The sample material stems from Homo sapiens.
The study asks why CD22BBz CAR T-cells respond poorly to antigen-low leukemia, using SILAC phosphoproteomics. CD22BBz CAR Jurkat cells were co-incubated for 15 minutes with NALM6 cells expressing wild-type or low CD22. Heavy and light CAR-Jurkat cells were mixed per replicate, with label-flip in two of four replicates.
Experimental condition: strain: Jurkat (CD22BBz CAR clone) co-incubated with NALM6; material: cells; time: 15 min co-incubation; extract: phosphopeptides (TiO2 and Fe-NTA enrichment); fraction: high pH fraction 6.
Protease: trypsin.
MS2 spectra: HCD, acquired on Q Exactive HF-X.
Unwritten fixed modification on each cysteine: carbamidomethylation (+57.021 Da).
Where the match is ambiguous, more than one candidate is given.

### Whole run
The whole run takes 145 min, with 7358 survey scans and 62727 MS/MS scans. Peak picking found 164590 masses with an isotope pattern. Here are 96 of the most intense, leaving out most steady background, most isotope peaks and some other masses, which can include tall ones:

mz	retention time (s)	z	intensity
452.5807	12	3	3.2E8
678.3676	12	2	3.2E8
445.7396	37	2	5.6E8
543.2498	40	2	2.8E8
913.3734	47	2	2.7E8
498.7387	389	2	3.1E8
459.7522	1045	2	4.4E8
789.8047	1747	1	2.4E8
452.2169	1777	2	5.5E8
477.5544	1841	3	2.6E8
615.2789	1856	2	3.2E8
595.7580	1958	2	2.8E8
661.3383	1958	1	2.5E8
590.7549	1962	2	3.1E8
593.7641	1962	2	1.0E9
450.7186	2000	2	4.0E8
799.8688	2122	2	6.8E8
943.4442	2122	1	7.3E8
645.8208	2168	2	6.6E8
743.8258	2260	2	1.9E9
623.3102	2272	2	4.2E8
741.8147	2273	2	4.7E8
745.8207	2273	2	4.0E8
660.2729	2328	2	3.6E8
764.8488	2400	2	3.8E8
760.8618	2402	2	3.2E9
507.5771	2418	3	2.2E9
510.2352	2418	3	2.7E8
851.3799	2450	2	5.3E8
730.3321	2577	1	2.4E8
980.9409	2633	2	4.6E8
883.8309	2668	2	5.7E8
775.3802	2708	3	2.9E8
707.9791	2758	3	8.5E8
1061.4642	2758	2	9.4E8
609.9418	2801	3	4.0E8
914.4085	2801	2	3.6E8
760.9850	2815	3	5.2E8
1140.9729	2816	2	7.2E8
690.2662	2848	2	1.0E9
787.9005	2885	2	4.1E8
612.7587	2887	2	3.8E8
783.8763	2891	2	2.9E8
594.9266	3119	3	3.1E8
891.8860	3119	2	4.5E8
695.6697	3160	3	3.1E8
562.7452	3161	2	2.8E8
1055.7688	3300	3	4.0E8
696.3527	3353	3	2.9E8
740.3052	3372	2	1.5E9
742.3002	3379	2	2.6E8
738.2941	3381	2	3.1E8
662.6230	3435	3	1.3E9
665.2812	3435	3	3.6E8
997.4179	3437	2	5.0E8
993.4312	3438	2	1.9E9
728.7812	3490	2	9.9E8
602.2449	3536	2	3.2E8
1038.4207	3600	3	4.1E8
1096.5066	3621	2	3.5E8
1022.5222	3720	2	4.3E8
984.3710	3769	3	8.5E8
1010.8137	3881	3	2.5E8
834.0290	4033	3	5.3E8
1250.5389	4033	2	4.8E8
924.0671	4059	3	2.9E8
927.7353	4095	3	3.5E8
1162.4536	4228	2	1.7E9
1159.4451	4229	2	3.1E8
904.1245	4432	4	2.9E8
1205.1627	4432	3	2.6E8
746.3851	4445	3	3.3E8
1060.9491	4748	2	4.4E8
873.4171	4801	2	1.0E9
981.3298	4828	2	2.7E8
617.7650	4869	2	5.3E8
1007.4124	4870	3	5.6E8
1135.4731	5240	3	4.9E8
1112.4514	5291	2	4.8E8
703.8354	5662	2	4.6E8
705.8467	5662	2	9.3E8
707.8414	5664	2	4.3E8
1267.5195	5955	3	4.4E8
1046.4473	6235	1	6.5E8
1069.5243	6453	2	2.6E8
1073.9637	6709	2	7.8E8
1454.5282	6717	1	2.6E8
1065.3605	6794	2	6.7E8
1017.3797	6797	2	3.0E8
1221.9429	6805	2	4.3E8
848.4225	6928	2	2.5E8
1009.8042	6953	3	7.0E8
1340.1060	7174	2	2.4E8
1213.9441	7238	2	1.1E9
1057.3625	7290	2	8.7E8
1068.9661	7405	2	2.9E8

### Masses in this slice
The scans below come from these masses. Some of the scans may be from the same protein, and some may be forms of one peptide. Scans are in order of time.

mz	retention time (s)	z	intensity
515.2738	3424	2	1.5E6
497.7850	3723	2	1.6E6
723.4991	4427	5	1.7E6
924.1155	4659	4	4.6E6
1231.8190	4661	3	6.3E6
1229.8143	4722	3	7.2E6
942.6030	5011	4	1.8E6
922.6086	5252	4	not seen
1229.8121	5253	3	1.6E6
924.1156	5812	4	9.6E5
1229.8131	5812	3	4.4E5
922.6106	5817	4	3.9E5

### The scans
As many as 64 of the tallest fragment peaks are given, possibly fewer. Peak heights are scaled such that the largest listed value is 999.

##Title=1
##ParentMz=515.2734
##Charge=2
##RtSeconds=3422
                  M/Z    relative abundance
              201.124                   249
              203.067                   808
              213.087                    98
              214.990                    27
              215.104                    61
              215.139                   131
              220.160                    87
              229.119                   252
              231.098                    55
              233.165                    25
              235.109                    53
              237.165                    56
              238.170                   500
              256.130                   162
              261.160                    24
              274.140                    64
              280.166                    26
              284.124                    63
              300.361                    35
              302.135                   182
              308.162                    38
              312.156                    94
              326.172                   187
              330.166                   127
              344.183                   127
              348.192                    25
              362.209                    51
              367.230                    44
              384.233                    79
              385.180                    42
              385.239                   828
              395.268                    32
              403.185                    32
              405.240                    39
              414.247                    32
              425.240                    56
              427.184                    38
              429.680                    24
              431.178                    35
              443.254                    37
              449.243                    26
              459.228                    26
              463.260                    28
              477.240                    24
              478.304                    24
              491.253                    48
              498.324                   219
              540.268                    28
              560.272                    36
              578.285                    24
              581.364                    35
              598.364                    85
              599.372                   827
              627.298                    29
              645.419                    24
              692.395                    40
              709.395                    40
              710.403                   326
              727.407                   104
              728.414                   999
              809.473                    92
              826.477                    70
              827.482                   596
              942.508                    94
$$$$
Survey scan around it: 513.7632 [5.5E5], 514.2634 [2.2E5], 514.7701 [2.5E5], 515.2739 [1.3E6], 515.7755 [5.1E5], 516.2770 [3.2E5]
Leading candidate: SDVETIFSK[Label:2H(4)]
Match confidence: 99%
Source protein: RNA-binding protein Raly (RALY, Q9UKM9)
Annotated peaks: 728.414 is y6 | 385.239 is y3 | 599.372 is y5 | 203.067 is b2 | 827.482 is y7 | 238.170 is y2 | 710.403 is y6-H2O | 229.119 is int. VE | 201.124 is int. VE-CO | 498.324 is y4 | 326.172 is int. ETI-H2O | 302.135 is b3 | 215.139 is int. TI | 330.166 is int. VET | 344.183 is int. ETI | 213.087 is int. ET-H2O | 312.156 is int. VET-H2O | 942.508 is y8 | 809.473 is y7-H2O | 220.160 is y2-H2O | 274.140 is a3 | 284.124 is b3-H2O | 215.104 is int. DV | 231.098 is int. ET | 235.109 is int. FS | 362.209 is int. TIF | 491.253 is int. ETIF | 367.230 is y3-H2O | 405.240 is y7-H2O++ | 443.254 is int. VETI | 581.364 is y5-H2O | 431.178 is b4 | 414.247 is y7++ | 403.185 is a4 | 627.298 is b6-H2O | 449.243 is int. TIFS | 233.165 is int. IF-CO | 348.192 is int. IFS | 261.160 is int. IF

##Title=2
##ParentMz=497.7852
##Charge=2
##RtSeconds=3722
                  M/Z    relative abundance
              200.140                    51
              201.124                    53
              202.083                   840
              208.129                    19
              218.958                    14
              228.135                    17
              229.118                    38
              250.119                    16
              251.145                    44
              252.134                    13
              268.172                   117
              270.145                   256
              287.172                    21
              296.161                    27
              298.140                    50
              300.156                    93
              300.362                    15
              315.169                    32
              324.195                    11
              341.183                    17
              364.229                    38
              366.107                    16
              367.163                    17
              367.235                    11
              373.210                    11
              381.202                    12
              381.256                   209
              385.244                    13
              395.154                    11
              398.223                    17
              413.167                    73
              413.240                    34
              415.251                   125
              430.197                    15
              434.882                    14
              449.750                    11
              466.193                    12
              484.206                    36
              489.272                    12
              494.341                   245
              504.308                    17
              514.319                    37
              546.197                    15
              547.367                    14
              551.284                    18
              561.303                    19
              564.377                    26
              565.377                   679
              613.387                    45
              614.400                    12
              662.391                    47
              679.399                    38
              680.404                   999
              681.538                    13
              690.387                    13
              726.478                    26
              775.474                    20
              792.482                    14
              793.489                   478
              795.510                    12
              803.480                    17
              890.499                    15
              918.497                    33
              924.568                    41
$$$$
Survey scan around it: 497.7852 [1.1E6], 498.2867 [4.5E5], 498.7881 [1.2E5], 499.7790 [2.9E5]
Leading candidate: SNIDALLSR[Label:13C(6)]
Match confidence: 99%
Source protein: RNA-binding protein Raly (RALY, Q9UKM9)
Annotated peaks: 680.404 is y6 | 202.083 is b2 | 565.377 is y5 | 793.489 is y7 | 494.341 is y4 | 381.256 is y3 | 268.172 is y2 | 300.156 is int. IDA | 413.167 is b4-NH3 | 201.124 is int. LS | 200.140 is int. NI-CO | 298.140 is b3-NH3 | 662.391 is y6-H2O | 251.145 is y2-NH3 | 364.229 is y3-NH3 | 229.118 is int. ID | 484.206 is b5-NH3 | 413.240 is int. IDAL | 315.169 is b3 | 287.172 is a3 | 775.474 is y7-H2O | 228.135 is int. NI | 430.197 is b4 | 890.499 is y8-NH3 | 547.367 is y5-H2O | 385.244 is int. ALLS | 489.272 is prec-NH3++

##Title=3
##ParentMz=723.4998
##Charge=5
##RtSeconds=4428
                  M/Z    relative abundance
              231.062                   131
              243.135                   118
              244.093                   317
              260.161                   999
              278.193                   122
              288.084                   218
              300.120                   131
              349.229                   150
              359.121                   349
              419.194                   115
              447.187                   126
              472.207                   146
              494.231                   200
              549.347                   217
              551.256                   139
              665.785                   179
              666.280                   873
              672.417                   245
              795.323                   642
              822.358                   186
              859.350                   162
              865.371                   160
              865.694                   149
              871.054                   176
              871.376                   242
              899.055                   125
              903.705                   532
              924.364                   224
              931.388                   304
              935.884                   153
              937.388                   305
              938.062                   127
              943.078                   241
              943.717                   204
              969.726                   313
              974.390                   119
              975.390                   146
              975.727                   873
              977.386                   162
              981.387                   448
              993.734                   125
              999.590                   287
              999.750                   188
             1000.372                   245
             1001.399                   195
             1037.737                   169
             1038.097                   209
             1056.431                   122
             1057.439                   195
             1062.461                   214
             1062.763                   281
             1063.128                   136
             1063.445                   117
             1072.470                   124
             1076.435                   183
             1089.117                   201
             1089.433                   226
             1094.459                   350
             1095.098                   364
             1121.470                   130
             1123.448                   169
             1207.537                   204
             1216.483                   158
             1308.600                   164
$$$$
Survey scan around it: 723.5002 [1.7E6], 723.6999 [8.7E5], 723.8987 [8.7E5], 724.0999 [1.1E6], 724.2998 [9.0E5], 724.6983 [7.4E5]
Leading candidate: TR[Label:13C(6)]DDGDEEGLLTHS[Phospho]EEELEHSQDTDADDGALQ
Match confidence: 90%
Source protein: RNA-binding protein Raly (RALY, Q9UKM9)
Annotated peaks: 260.161 is y2 | 666.280 is b6 | 975.727 is b25+++ | 795.323 is b7 | 903.705 is b23+++ | 981.387 is b9 | 1095.098 is b29+++ | 1094.459 is b10 | 359.121 is int. ADDG | 244.093 is int. QD | 937.388 is b24+++ | 924.364 is b8 | 288.084 is int. DDG | 494.231 is b4 | 822.358 is b15-H3PO4++ | 1037.737 is b27+++ | 1308.600 is b12 | 865.371 is b22+++ | 935.884 is b16++ | 551.256 is b5 | 231.062 is int. DD | 1121.470 is b19++ | 1072.470 is b19-H3PO4++ | 243.135 is y2-NH3

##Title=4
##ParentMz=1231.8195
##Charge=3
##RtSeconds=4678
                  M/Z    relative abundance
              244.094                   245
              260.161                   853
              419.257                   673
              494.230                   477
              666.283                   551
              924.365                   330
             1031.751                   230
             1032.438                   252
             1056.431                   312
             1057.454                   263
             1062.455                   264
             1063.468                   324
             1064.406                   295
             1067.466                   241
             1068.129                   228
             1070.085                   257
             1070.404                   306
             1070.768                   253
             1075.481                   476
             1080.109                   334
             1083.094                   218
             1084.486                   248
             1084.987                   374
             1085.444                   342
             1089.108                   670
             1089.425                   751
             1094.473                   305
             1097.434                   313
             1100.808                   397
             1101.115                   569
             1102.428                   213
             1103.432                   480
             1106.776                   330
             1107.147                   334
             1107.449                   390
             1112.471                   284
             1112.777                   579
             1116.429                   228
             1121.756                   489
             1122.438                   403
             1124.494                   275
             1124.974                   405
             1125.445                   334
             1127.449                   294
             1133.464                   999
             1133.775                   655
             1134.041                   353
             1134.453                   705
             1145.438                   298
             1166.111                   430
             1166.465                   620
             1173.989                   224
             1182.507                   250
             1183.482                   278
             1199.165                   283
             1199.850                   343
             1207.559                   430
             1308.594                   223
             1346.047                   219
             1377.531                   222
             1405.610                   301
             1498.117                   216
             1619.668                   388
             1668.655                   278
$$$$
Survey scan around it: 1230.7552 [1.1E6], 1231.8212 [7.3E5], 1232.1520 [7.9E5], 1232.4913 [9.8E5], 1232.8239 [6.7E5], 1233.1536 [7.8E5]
Against scan 3, the neutral mass is about 79.97 Da heavier. Recurring here: that scan's b4, b6, b8, b10, b12 and y2.
Leading candidate: TR[Label:13C(6)]DDGDEEGLLTHS[Phospho]EEELEHS[Phospho]QDTDADDGALQ
Match confidence: 70%
Other candidates: TR[Label:13C(6)]DDGDEEGLLT[Phospho]HS[Phospho]EEELEHSQDTDADDGALQ (10%)
Positional isomers that this scan does not fully resolve.
Source protein: RNA-binding protein Raly (RALY, Q9UKM9), if the peptide is right
Annotated peaks under the best match: 260.161 is y2 | 666.283 is b6 | 494.230 is b4 | 1207.559 is b11 | 924.365 is b8 | 1094.473 is b10 | 1112.471 is b19-H2O++ | 1199.165 is prec-H3PO4+++ | 1668.655 is b30-H3PO4++ | 1308.594 is b12 | 1346.047 is b23-H3PO4++

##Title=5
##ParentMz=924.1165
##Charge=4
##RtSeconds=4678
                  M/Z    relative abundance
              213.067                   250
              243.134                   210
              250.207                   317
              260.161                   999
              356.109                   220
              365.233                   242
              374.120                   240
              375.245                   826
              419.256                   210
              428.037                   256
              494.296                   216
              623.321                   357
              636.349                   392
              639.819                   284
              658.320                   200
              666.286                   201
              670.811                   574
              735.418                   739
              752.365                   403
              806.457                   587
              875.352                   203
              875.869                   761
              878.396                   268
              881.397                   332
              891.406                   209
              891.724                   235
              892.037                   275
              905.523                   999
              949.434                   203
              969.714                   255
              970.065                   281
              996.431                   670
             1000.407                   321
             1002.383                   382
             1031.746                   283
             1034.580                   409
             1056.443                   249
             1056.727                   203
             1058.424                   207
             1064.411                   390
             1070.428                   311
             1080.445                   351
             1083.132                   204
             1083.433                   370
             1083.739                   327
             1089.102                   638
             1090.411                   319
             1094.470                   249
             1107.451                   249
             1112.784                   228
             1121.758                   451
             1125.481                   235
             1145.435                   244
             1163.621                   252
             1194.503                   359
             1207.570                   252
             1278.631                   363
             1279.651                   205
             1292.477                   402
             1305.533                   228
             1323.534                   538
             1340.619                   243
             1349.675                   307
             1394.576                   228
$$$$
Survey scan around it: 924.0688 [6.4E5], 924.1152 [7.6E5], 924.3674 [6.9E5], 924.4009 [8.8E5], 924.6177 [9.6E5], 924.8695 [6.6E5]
Leading candidate: TR[Label:13C(6)]DDGDEEGLLTHS[Phospho]EEELEHS[Phospho]QDTDADDGALQ
Match confidence: 25%
Other candidates: TR[Label:13C(6)]DDGDEEGLLTHS[Phospho]EEELEHSQDT[Phospho]DADDGALQ (10%); TR[Label:13C(6)]DDGDEEGLLT[Phospho]HSEEELEHS[Phospho]QDTDADDGALQ (10%)
Positional isomers that this scan does not fully resolve.
Source protein: RNA-binding protein Raly (RALY, Q9UKM9), if the peptide is right
Annotated peaks under the best match: 260.161 is y2 | 1121.758 is b29+++ | 1064.411 is b27+++ | 1002.383 is b25+++ | 1000.407 is b17++ | 1207.570 is b11 | 1094.470 is b10 | 1145.435 is b30+++ | 243.134 is y2-NH3 | 666.286 is b6

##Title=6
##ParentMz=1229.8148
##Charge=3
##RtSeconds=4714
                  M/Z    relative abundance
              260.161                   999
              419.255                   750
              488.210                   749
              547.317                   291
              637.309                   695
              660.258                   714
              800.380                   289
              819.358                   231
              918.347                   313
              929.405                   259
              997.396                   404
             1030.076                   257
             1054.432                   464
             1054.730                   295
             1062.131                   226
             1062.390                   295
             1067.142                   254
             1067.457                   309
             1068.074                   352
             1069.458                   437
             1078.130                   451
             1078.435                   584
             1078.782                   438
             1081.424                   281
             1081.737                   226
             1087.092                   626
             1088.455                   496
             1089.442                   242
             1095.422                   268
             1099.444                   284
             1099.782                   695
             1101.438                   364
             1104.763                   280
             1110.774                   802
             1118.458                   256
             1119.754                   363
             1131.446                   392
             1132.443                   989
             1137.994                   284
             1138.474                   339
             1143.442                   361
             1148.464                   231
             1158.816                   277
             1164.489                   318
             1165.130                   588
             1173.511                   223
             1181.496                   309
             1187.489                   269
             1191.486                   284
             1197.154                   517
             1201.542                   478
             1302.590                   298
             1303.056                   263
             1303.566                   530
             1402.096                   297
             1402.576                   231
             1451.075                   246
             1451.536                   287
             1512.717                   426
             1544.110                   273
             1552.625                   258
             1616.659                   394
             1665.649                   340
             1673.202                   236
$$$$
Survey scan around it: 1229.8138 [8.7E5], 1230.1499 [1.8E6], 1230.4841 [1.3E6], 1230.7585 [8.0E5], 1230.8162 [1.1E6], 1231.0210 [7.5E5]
Leading candidate: TRDDGDEEGLLTHS[Phospho]EEELEHSQDT[Phospho]DADDGALQ
Match confidence: 80%
Other candidates: TRDDGDEEGLLTHS[Phospho]EEELEHS[Phospho]QDTDADDGALQ (5%)
Positional isomers that this scan does not fully resolve.
Source protein: RNA-binding protein Raly (RALY, Q9UKM9)
Annotated peaks under the best match: 260.161 is y2 | 488.210 is b4 | 660.258 is b6 | 1303.566 is b23-H3PO4++ iso1 | 1197.154 is prec-H3PO4+++ | 1088.455 is b10 | 1201.542 is b11 | 1069.458 is b19-H3PO4++ | 997.396 is b17++ | 1665.649 is b30-H3PO4++ | 918.347 is b8 | 1302.590 is b12 | 1137.994 is b20-H3PO4++ | 1544.110 is b27-H3PO4++ | 1303.056 is b23-H3PO4++ | 1118.458 is b19++ | 1451.075 is b25-H3PO4++ | 819.358 is b15-H3PO4++

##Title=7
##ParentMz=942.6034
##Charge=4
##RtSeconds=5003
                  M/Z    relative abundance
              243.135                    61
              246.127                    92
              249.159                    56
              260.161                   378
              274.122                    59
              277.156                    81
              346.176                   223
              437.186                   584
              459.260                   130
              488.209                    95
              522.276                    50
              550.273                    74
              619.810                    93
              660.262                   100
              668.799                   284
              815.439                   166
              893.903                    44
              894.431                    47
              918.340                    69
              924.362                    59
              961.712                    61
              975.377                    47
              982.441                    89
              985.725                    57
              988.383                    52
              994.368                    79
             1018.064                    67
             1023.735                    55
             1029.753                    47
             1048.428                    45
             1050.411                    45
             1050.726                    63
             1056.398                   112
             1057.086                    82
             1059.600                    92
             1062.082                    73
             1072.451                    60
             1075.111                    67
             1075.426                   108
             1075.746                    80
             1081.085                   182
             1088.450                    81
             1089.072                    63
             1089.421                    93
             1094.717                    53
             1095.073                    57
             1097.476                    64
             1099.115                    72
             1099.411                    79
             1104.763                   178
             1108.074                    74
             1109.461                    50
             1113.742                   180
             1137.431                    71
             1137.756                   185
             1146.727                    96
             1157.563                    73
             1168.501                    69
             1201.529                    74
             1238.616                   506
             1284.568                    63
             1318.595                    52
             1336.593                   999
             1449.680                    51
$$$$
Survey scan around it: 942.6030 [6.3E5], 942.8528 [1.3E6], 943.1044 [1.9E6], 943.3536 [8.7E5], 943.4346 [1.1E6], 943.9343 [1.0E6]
Leading candidate: TRDDGDEEGLLT[Phospho]HS[Phospho]EEELEHS[Phospho]QDTDADDGALQ
Match confidence: 55%
Other candidates: TRDDGDEEGLLT[Phospho]HS[Phospho]EEELEHSQDT[Phospho]DADDGALQ (25%)
Positional isomers that this scan does not fully resolve.
Source protein: RNA-binding protein Raly (RALY, Q9UKM9)
Annotated peaks under the best match: 260.161 is y2 | 660.262 is b6 | 488.209 is b4 | 1088.450 is b10 | 1201.529 is b11 | 918.340 is b8 | 1050.726 is b26+++ | 1284.568 is b12-H3PO4 | 1089.072 is b27+++ | 243.135 is y2-NH3 | 988.383 is b17-H3PO4++ | 1109.461 is b19-H3PO4++ | 975.377 is b9

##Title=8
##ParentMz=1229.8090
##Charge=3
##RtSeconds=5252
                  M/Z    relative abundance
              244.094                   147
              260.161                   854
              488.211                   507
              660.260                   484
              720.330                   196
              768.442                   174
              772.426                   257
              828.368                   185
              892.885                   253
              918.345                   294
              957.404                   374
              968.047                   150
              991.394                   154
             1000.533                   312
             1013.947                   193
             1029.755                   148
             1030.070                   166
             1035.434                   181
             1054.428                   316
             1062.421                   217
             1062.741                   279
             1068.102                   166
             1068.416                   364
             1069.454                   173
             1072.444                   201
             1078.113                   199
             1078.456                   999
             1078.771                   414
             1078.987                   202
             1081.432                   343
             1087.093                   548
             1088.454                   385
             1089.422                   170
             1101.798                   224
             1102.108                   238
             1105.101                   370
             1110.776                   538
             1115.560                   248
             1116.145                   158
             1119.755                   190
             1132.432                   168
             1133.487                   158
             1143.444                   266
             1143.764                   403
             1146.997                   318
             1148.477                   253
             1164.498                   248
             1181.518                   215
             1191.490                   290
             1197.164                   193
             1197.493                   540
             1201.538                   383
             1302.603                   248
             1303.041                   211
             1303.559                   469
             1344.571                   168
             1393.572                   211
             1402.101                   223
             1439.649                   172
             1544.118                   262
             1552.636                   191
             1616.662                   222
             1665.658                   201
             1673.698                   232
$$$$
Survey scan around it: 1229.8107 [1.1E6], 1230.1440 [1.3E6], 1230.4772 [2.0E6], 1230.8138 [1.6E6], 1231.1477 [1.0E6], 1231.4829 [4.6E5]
Leading candidate: TRDDGDEEGLLTHSEEELEHS[Phospho]QDT[Phospho]DADDGALQ
Match confidence: 99%
Source protein: RNA-binding protein Raly (RALY, Q9UKM9)
Annotated peaks: 1078.456 is b19++ | 260.161 is y2 | 1197.493 is prec-H3PO4+++ iso1 | 488.211 is b4 | 660.260 is b6 | 1088.454 is b10 | 1201.538 is b11 | 957.404 is b17++ | 1146.997 is b20++ | 918.345 is b8 | 1544.118 is b27-H3PO4++ | 892.885 is b16++ | 1181.518 is b21-H3PO4++ | 1303.041 is b23-H3PO4++ | 1393.572 is b24-H3PO4++ | 1665.658 is b30-H3PO4++ | 720.330 is b13++ | 1013.947 is b18++ | 1197.164 is prec-H3PO4+++ | 828.368 is b15++ | 1069.454 is b19-H2O++ | 1439.649 is b13 | 244.094 is int. QD

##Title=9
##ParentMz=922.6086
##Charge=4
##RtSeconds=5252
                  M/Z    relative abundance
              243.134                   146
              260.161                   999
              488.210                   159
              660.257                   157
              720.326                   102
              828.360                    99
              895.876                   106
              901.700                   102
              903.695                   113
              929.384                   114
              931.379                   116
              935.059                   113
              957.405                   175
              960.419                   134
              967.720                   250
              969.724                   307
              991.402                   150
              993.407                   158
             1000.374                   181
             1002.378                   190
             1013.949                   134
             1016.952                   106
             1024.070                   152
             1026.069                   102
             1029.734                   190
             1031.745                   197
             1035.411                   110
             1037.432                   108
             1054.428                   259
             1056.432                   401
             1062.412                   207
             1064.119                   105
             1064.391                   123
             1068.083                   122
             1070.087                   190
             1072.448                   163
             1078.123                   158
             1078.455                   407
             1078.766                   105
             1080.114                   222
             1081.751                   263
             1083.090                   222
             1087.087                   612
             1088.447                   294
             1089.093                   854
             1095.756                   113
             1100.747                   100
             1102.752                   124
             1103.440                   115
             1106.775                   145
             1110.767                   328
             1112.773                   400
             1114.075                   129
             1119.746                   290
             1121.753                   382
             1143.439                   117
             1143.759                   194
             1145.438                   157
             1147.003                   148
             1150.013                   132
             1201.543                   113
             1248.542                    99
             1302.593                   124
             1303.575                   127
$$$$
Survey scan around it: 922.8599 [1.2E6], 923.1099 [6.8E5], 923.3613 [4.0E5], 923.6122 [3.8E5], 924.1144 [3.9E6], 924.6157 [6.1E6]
The same neutral mass as scan 8, in a different charge state and at about the same time. Recurring here: that scan's b11, b13++, b15++, b17++, b18++, b19++, b20++ and y2.
Leading candidate: TRDDGDEEGLLTHSEEELEHS[Phospho]QDT[Phospho]DADDGALQ
Match confidence: 99%
Source protein: RNA-binding protein Raly (RALY, Q9UKM9)
Annotated peaks: 260.161 is y2 | 1078.455 is b19++ | 1088.447 is b10 | 1119.746 is b29+++ | 1062.412 is b27+++ | 1000.374 is b25+++ | 957.405 is b17++ | 488.210 is b4 | 660.257 is b6 | 1024.070 is b26+++ | 1147.003 is b20++ | 243.134 is y2-NH3 | 1013.949 is b18++ | 1302.593 is b12 | 1143.439 is b30+++ | 1201.543 is b11 | 901.700 is b23+++ | 720.326 is b13++ | 1100.747 is b28+++ | 828.360 is b15++

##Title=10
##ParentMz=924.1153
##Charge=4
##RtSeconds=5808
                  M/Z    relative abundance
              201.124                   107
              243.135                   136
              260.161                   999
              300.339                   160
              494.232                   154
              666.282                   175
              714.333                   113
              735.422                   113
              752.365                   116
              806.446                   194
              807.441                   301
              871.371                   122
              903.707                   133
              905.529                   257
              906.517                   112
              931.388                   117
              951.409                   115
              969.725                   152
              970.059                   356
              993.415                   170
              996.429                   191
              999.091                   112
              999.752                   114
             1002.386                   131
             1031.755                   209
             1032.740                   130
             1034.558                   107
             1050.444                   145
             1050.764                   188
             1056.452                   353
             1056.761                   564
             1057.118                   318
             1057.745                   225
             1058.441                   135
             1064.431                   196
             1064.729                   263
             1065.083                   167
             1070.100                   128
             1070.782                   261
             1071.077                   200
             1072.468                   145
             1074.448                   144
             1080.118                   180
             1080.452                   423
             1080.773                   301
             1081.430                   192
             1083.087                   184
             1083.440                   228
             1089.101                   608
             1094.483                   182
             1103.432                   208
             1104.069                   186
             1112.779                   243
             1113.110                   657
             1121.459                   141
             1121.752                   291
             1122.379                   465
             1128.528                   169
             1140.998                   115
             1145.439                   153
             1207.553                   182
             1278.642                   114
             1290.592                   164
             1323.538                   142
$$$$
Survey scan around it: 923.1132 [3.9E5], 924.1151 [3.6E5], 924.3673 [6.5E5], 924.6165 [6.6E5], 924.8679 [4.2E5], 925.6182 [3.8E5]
Leading candidate: TR[Label:13C(6)]DDGDEEGLLT[Phospho]HSEEELEHS[Phospho]QDTDADDGALQ
Match confidence: 40%
Other candidates: TR[Label:13C(6)]DDGDEEGLLT[Phospho]HSEEELEHSQDT[Phospho]DADDGALQ (40%)
Positional isomers that this scan does not fully resolve.
Source protein: RNA-binding protein Raly (RALY, Q9UKM9), if the peptide is right
Annotated peaks under the best match: 260.161 is y2 | 1121.752 is b29+++ | 1207.553 is b11 | 1094.483 is b10 | 666.282 is b6 | 1290.592 is b12-H3PO4 | 494.232 is b4 | 1145.439 is b30+++ | 1072.468 is b19-H3PO4++ | 1121.459 is b19++ | 243.135 is y2-NH3 | 1002.386 is b25+++ | 871.371 is b15++ | 1140.998 is b20-H3PO4++ | 951.409 is b17-H3PO4++ | 714.333 is b13-H3PO4++

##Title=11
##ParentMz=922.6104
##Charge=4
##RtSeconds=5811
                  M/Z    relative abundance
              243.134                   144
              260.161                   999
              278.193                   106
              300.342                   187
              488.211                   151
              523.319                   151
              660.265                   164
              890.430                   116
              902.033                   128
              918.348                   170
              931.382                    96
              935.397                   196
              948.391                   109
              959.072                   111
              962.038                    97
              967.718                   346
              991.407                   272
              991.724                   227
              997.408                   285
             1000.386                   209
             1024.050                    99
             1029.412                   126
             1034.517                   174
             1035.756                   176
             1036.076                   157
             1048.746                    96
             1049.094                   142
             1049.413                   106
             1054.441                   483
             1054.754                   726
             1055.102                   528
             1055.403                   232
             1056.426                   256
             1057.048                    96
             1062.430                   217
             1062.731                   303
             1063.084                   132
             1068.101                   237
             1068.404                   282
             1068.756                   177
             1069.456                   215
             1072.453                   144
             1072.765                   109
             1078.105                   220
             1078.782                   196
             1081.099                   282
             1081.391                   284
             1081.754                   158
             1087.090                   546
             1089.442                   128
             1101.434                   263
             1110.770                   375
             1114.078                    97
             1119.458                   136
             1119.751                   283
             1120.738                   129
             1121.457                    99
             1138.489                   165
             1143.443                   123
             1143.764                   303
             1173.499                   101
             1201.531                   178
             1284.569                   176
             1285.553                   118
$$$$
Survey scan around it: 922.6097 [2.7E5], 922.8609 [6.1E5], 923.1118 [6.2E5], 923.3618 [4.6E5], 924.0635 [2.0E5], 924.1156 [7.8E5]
Leading candidate: TRDDGDEEGLLTHS[Phospho]EEELEHS[Phospho]QDTDADDGALQ
Match confidence: 35%
Other candidates: TRDDGDEEGLLT[Phospho]HSEEELEHS[Phospho]QDTDADDGALQ (20%); TRDDGDEEGLLTHS[Phospho]EEELEHSQDT[Phospho]DADDGALQ (20%); TRDDGDEEGLLT[Phospho]HSEEELEHSQDT[Phospho]DADDGALQ (10%)
Positional isomers that this scan does not fully resolve.
Source protein: RNA-binding protein Raly (RALY, Q9UKM9)
Annotated peaks under the best match: 260.161 is y2 | 1119.751 is b29+++ | 1069.456 is b19-H3PO4++ | 1000.386 is b25+++ | 1201.531 is b11 | 1284.569 is b12-H2O | 918.348 is b8 | 660.265 is b6 | 488.211 is b4 | 243.134 is y2-NH3 | 1143.443 is b30+++ | 1285.553 is b12-NH3 | 948.391 is b17-H3PO4++ | 1024.050 is b26+++ | 962.038 is b24+++

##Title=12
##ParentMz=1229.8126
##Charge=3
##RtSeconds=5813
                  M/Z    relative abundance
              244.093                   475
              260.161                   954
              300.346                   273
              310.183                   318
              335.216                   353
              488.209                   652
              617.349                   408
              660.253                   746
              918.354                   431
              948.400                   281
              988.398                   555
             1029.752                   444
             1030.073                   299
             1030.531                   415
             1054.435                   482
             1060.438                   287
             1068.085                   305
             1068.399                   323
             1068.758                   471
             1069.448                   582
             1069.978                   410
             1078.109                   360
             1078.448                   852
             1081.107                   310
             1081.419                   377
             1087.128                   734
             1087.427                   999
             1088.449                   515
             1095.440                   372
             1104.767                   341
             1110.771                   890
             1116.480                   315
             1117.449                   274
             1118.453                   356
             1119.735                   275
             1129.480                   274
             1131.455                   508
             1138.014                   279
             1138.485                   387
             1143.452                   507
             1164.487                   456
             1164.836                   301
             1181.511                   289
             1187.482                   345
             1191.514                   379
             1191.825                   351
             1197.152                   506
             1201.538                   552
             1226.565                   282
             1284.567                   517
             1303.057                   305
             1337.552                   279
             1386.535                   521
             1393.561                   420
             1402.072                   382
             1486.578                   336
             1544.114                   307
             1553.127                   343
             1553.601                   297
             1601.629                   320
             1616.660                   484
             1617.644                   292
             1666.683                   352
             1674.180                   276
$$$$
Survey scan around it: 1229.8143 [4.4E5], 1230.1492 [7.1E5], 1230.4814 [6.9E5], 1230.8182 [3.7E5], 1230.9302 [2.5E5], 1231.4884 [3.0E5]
The same neutral mass as scan 9, at another charge, but 9 min later. A modification may sit on another residue here, which would move the fragments between the two sites. Shared peaks include that scan's b4, b6, b10, b11 and y2.
Leading candidate: TRDDGDEEGLLT[Phospho]HSEEELEHSQDT[Phospho]DADDGALQ
Match confidence: 50%
Other candidates: TRDDGDEEGLLTHS[Phospho]EEELEHSQDT[Phospho]DADDGALQ (35%)
Positional isomers that this scan does not fully resolve.
Source protein: RNA-binding protein Raly (RALY, Q9UKM9)
Annotated peaks under the best match: 260.161 is y2 | 660.253 is b6 | 488.209 is b4 | 1069.448 is b19-H3PO4++ | 1201.538 is b11 | 1284.567 is b12-H3PO4 | 1088.449 is b10 | 1197.152 is prec-H3PO4+++ | 244.093 is int. DGA | 918.354 is b8 | 1393.561 is b24-H3PO4++ | 1118.453 is b19++ | 1486.578 is b26-H3PO4++ | 1601.629 is b28-H3PO4++ | 1544.114 is b27-H3PO4++ | 1303.057 is b23-H3PO4++ | 1181.511 is b21-H3PO4++ | 948.400 is b17-H3PO4++

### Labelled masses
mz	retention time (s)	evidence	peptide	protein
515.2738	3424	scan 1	SDVETIFSK[Label:2H(4)]	RALY
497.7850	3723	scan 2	SNIDALLSR[Label:13C(6)]	RALY
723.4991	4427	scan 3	TR[Label:13C(6)]DDGDEEGLLTHS[Phospho]EEELEHSQDTDADDGALQ	RALY
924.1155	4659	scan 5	TR[Label:13C(6)]DDGDEEGLLTHS[Phospho]EEELEHS[Phospho]QDTDADDGALQ (only a guess)	RALY, if the peptide is right
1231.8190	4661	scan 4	TR[Label:13C(6)]DDGDEEGLLTHS[Phospho]EEELEHS[Phospho]QDTDADDGALQ (uncertain)	RALY, if the peptide is right
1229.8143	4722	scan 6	TRDDGDEEGLLTHS[Phospho]EEELEHSQDT[Phospho]DADDGALQ (site uncertain)	RALY
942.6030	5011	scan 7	TRDDGDEEGLLT[Phospho]HS[Phospho]EEELEHS[Phospho]QDTDADDGALQ (site uncertain)	RALY
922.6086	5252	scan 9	TRDDGDEEGLLTHSEEELEHS[Phospho]QDT[Phospho]DADDGALQ	RALY
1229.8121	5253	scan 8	TRDDGDEEGLLTHSEEELEHS[Phospho]QDT[Phospho]DADDGALQ	RALY
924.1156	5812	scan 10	TR[Label:13C(6)]DDGDEEGLLT[Phospho]HSEEELEHS[Phospho]QDTDADDGALQ (only a guess)	RALY, if the peptide is right
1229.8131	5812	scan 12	TRDDGDEEGLLT[Phospho]HSEEELEHSQDT[Phospho]DADDGALQ (site uncertain)	RALY
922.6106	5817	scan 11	TRDDGDEEGLLTHS[Phospho]EEELEHS[Phospho]QDTDADDGALQ (site uncertain)	RALY

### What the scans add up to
- Scans 1, 2, 3, 6, 7, 8, 9, 11 and 12: 3 peptides of RNA-binding protein Raly (RALY, Q9UKM9). These scans cover residues 36-44, 199-207 and 275-306 of its 306 residues. Scans 4, 5 and 10 may belong here too.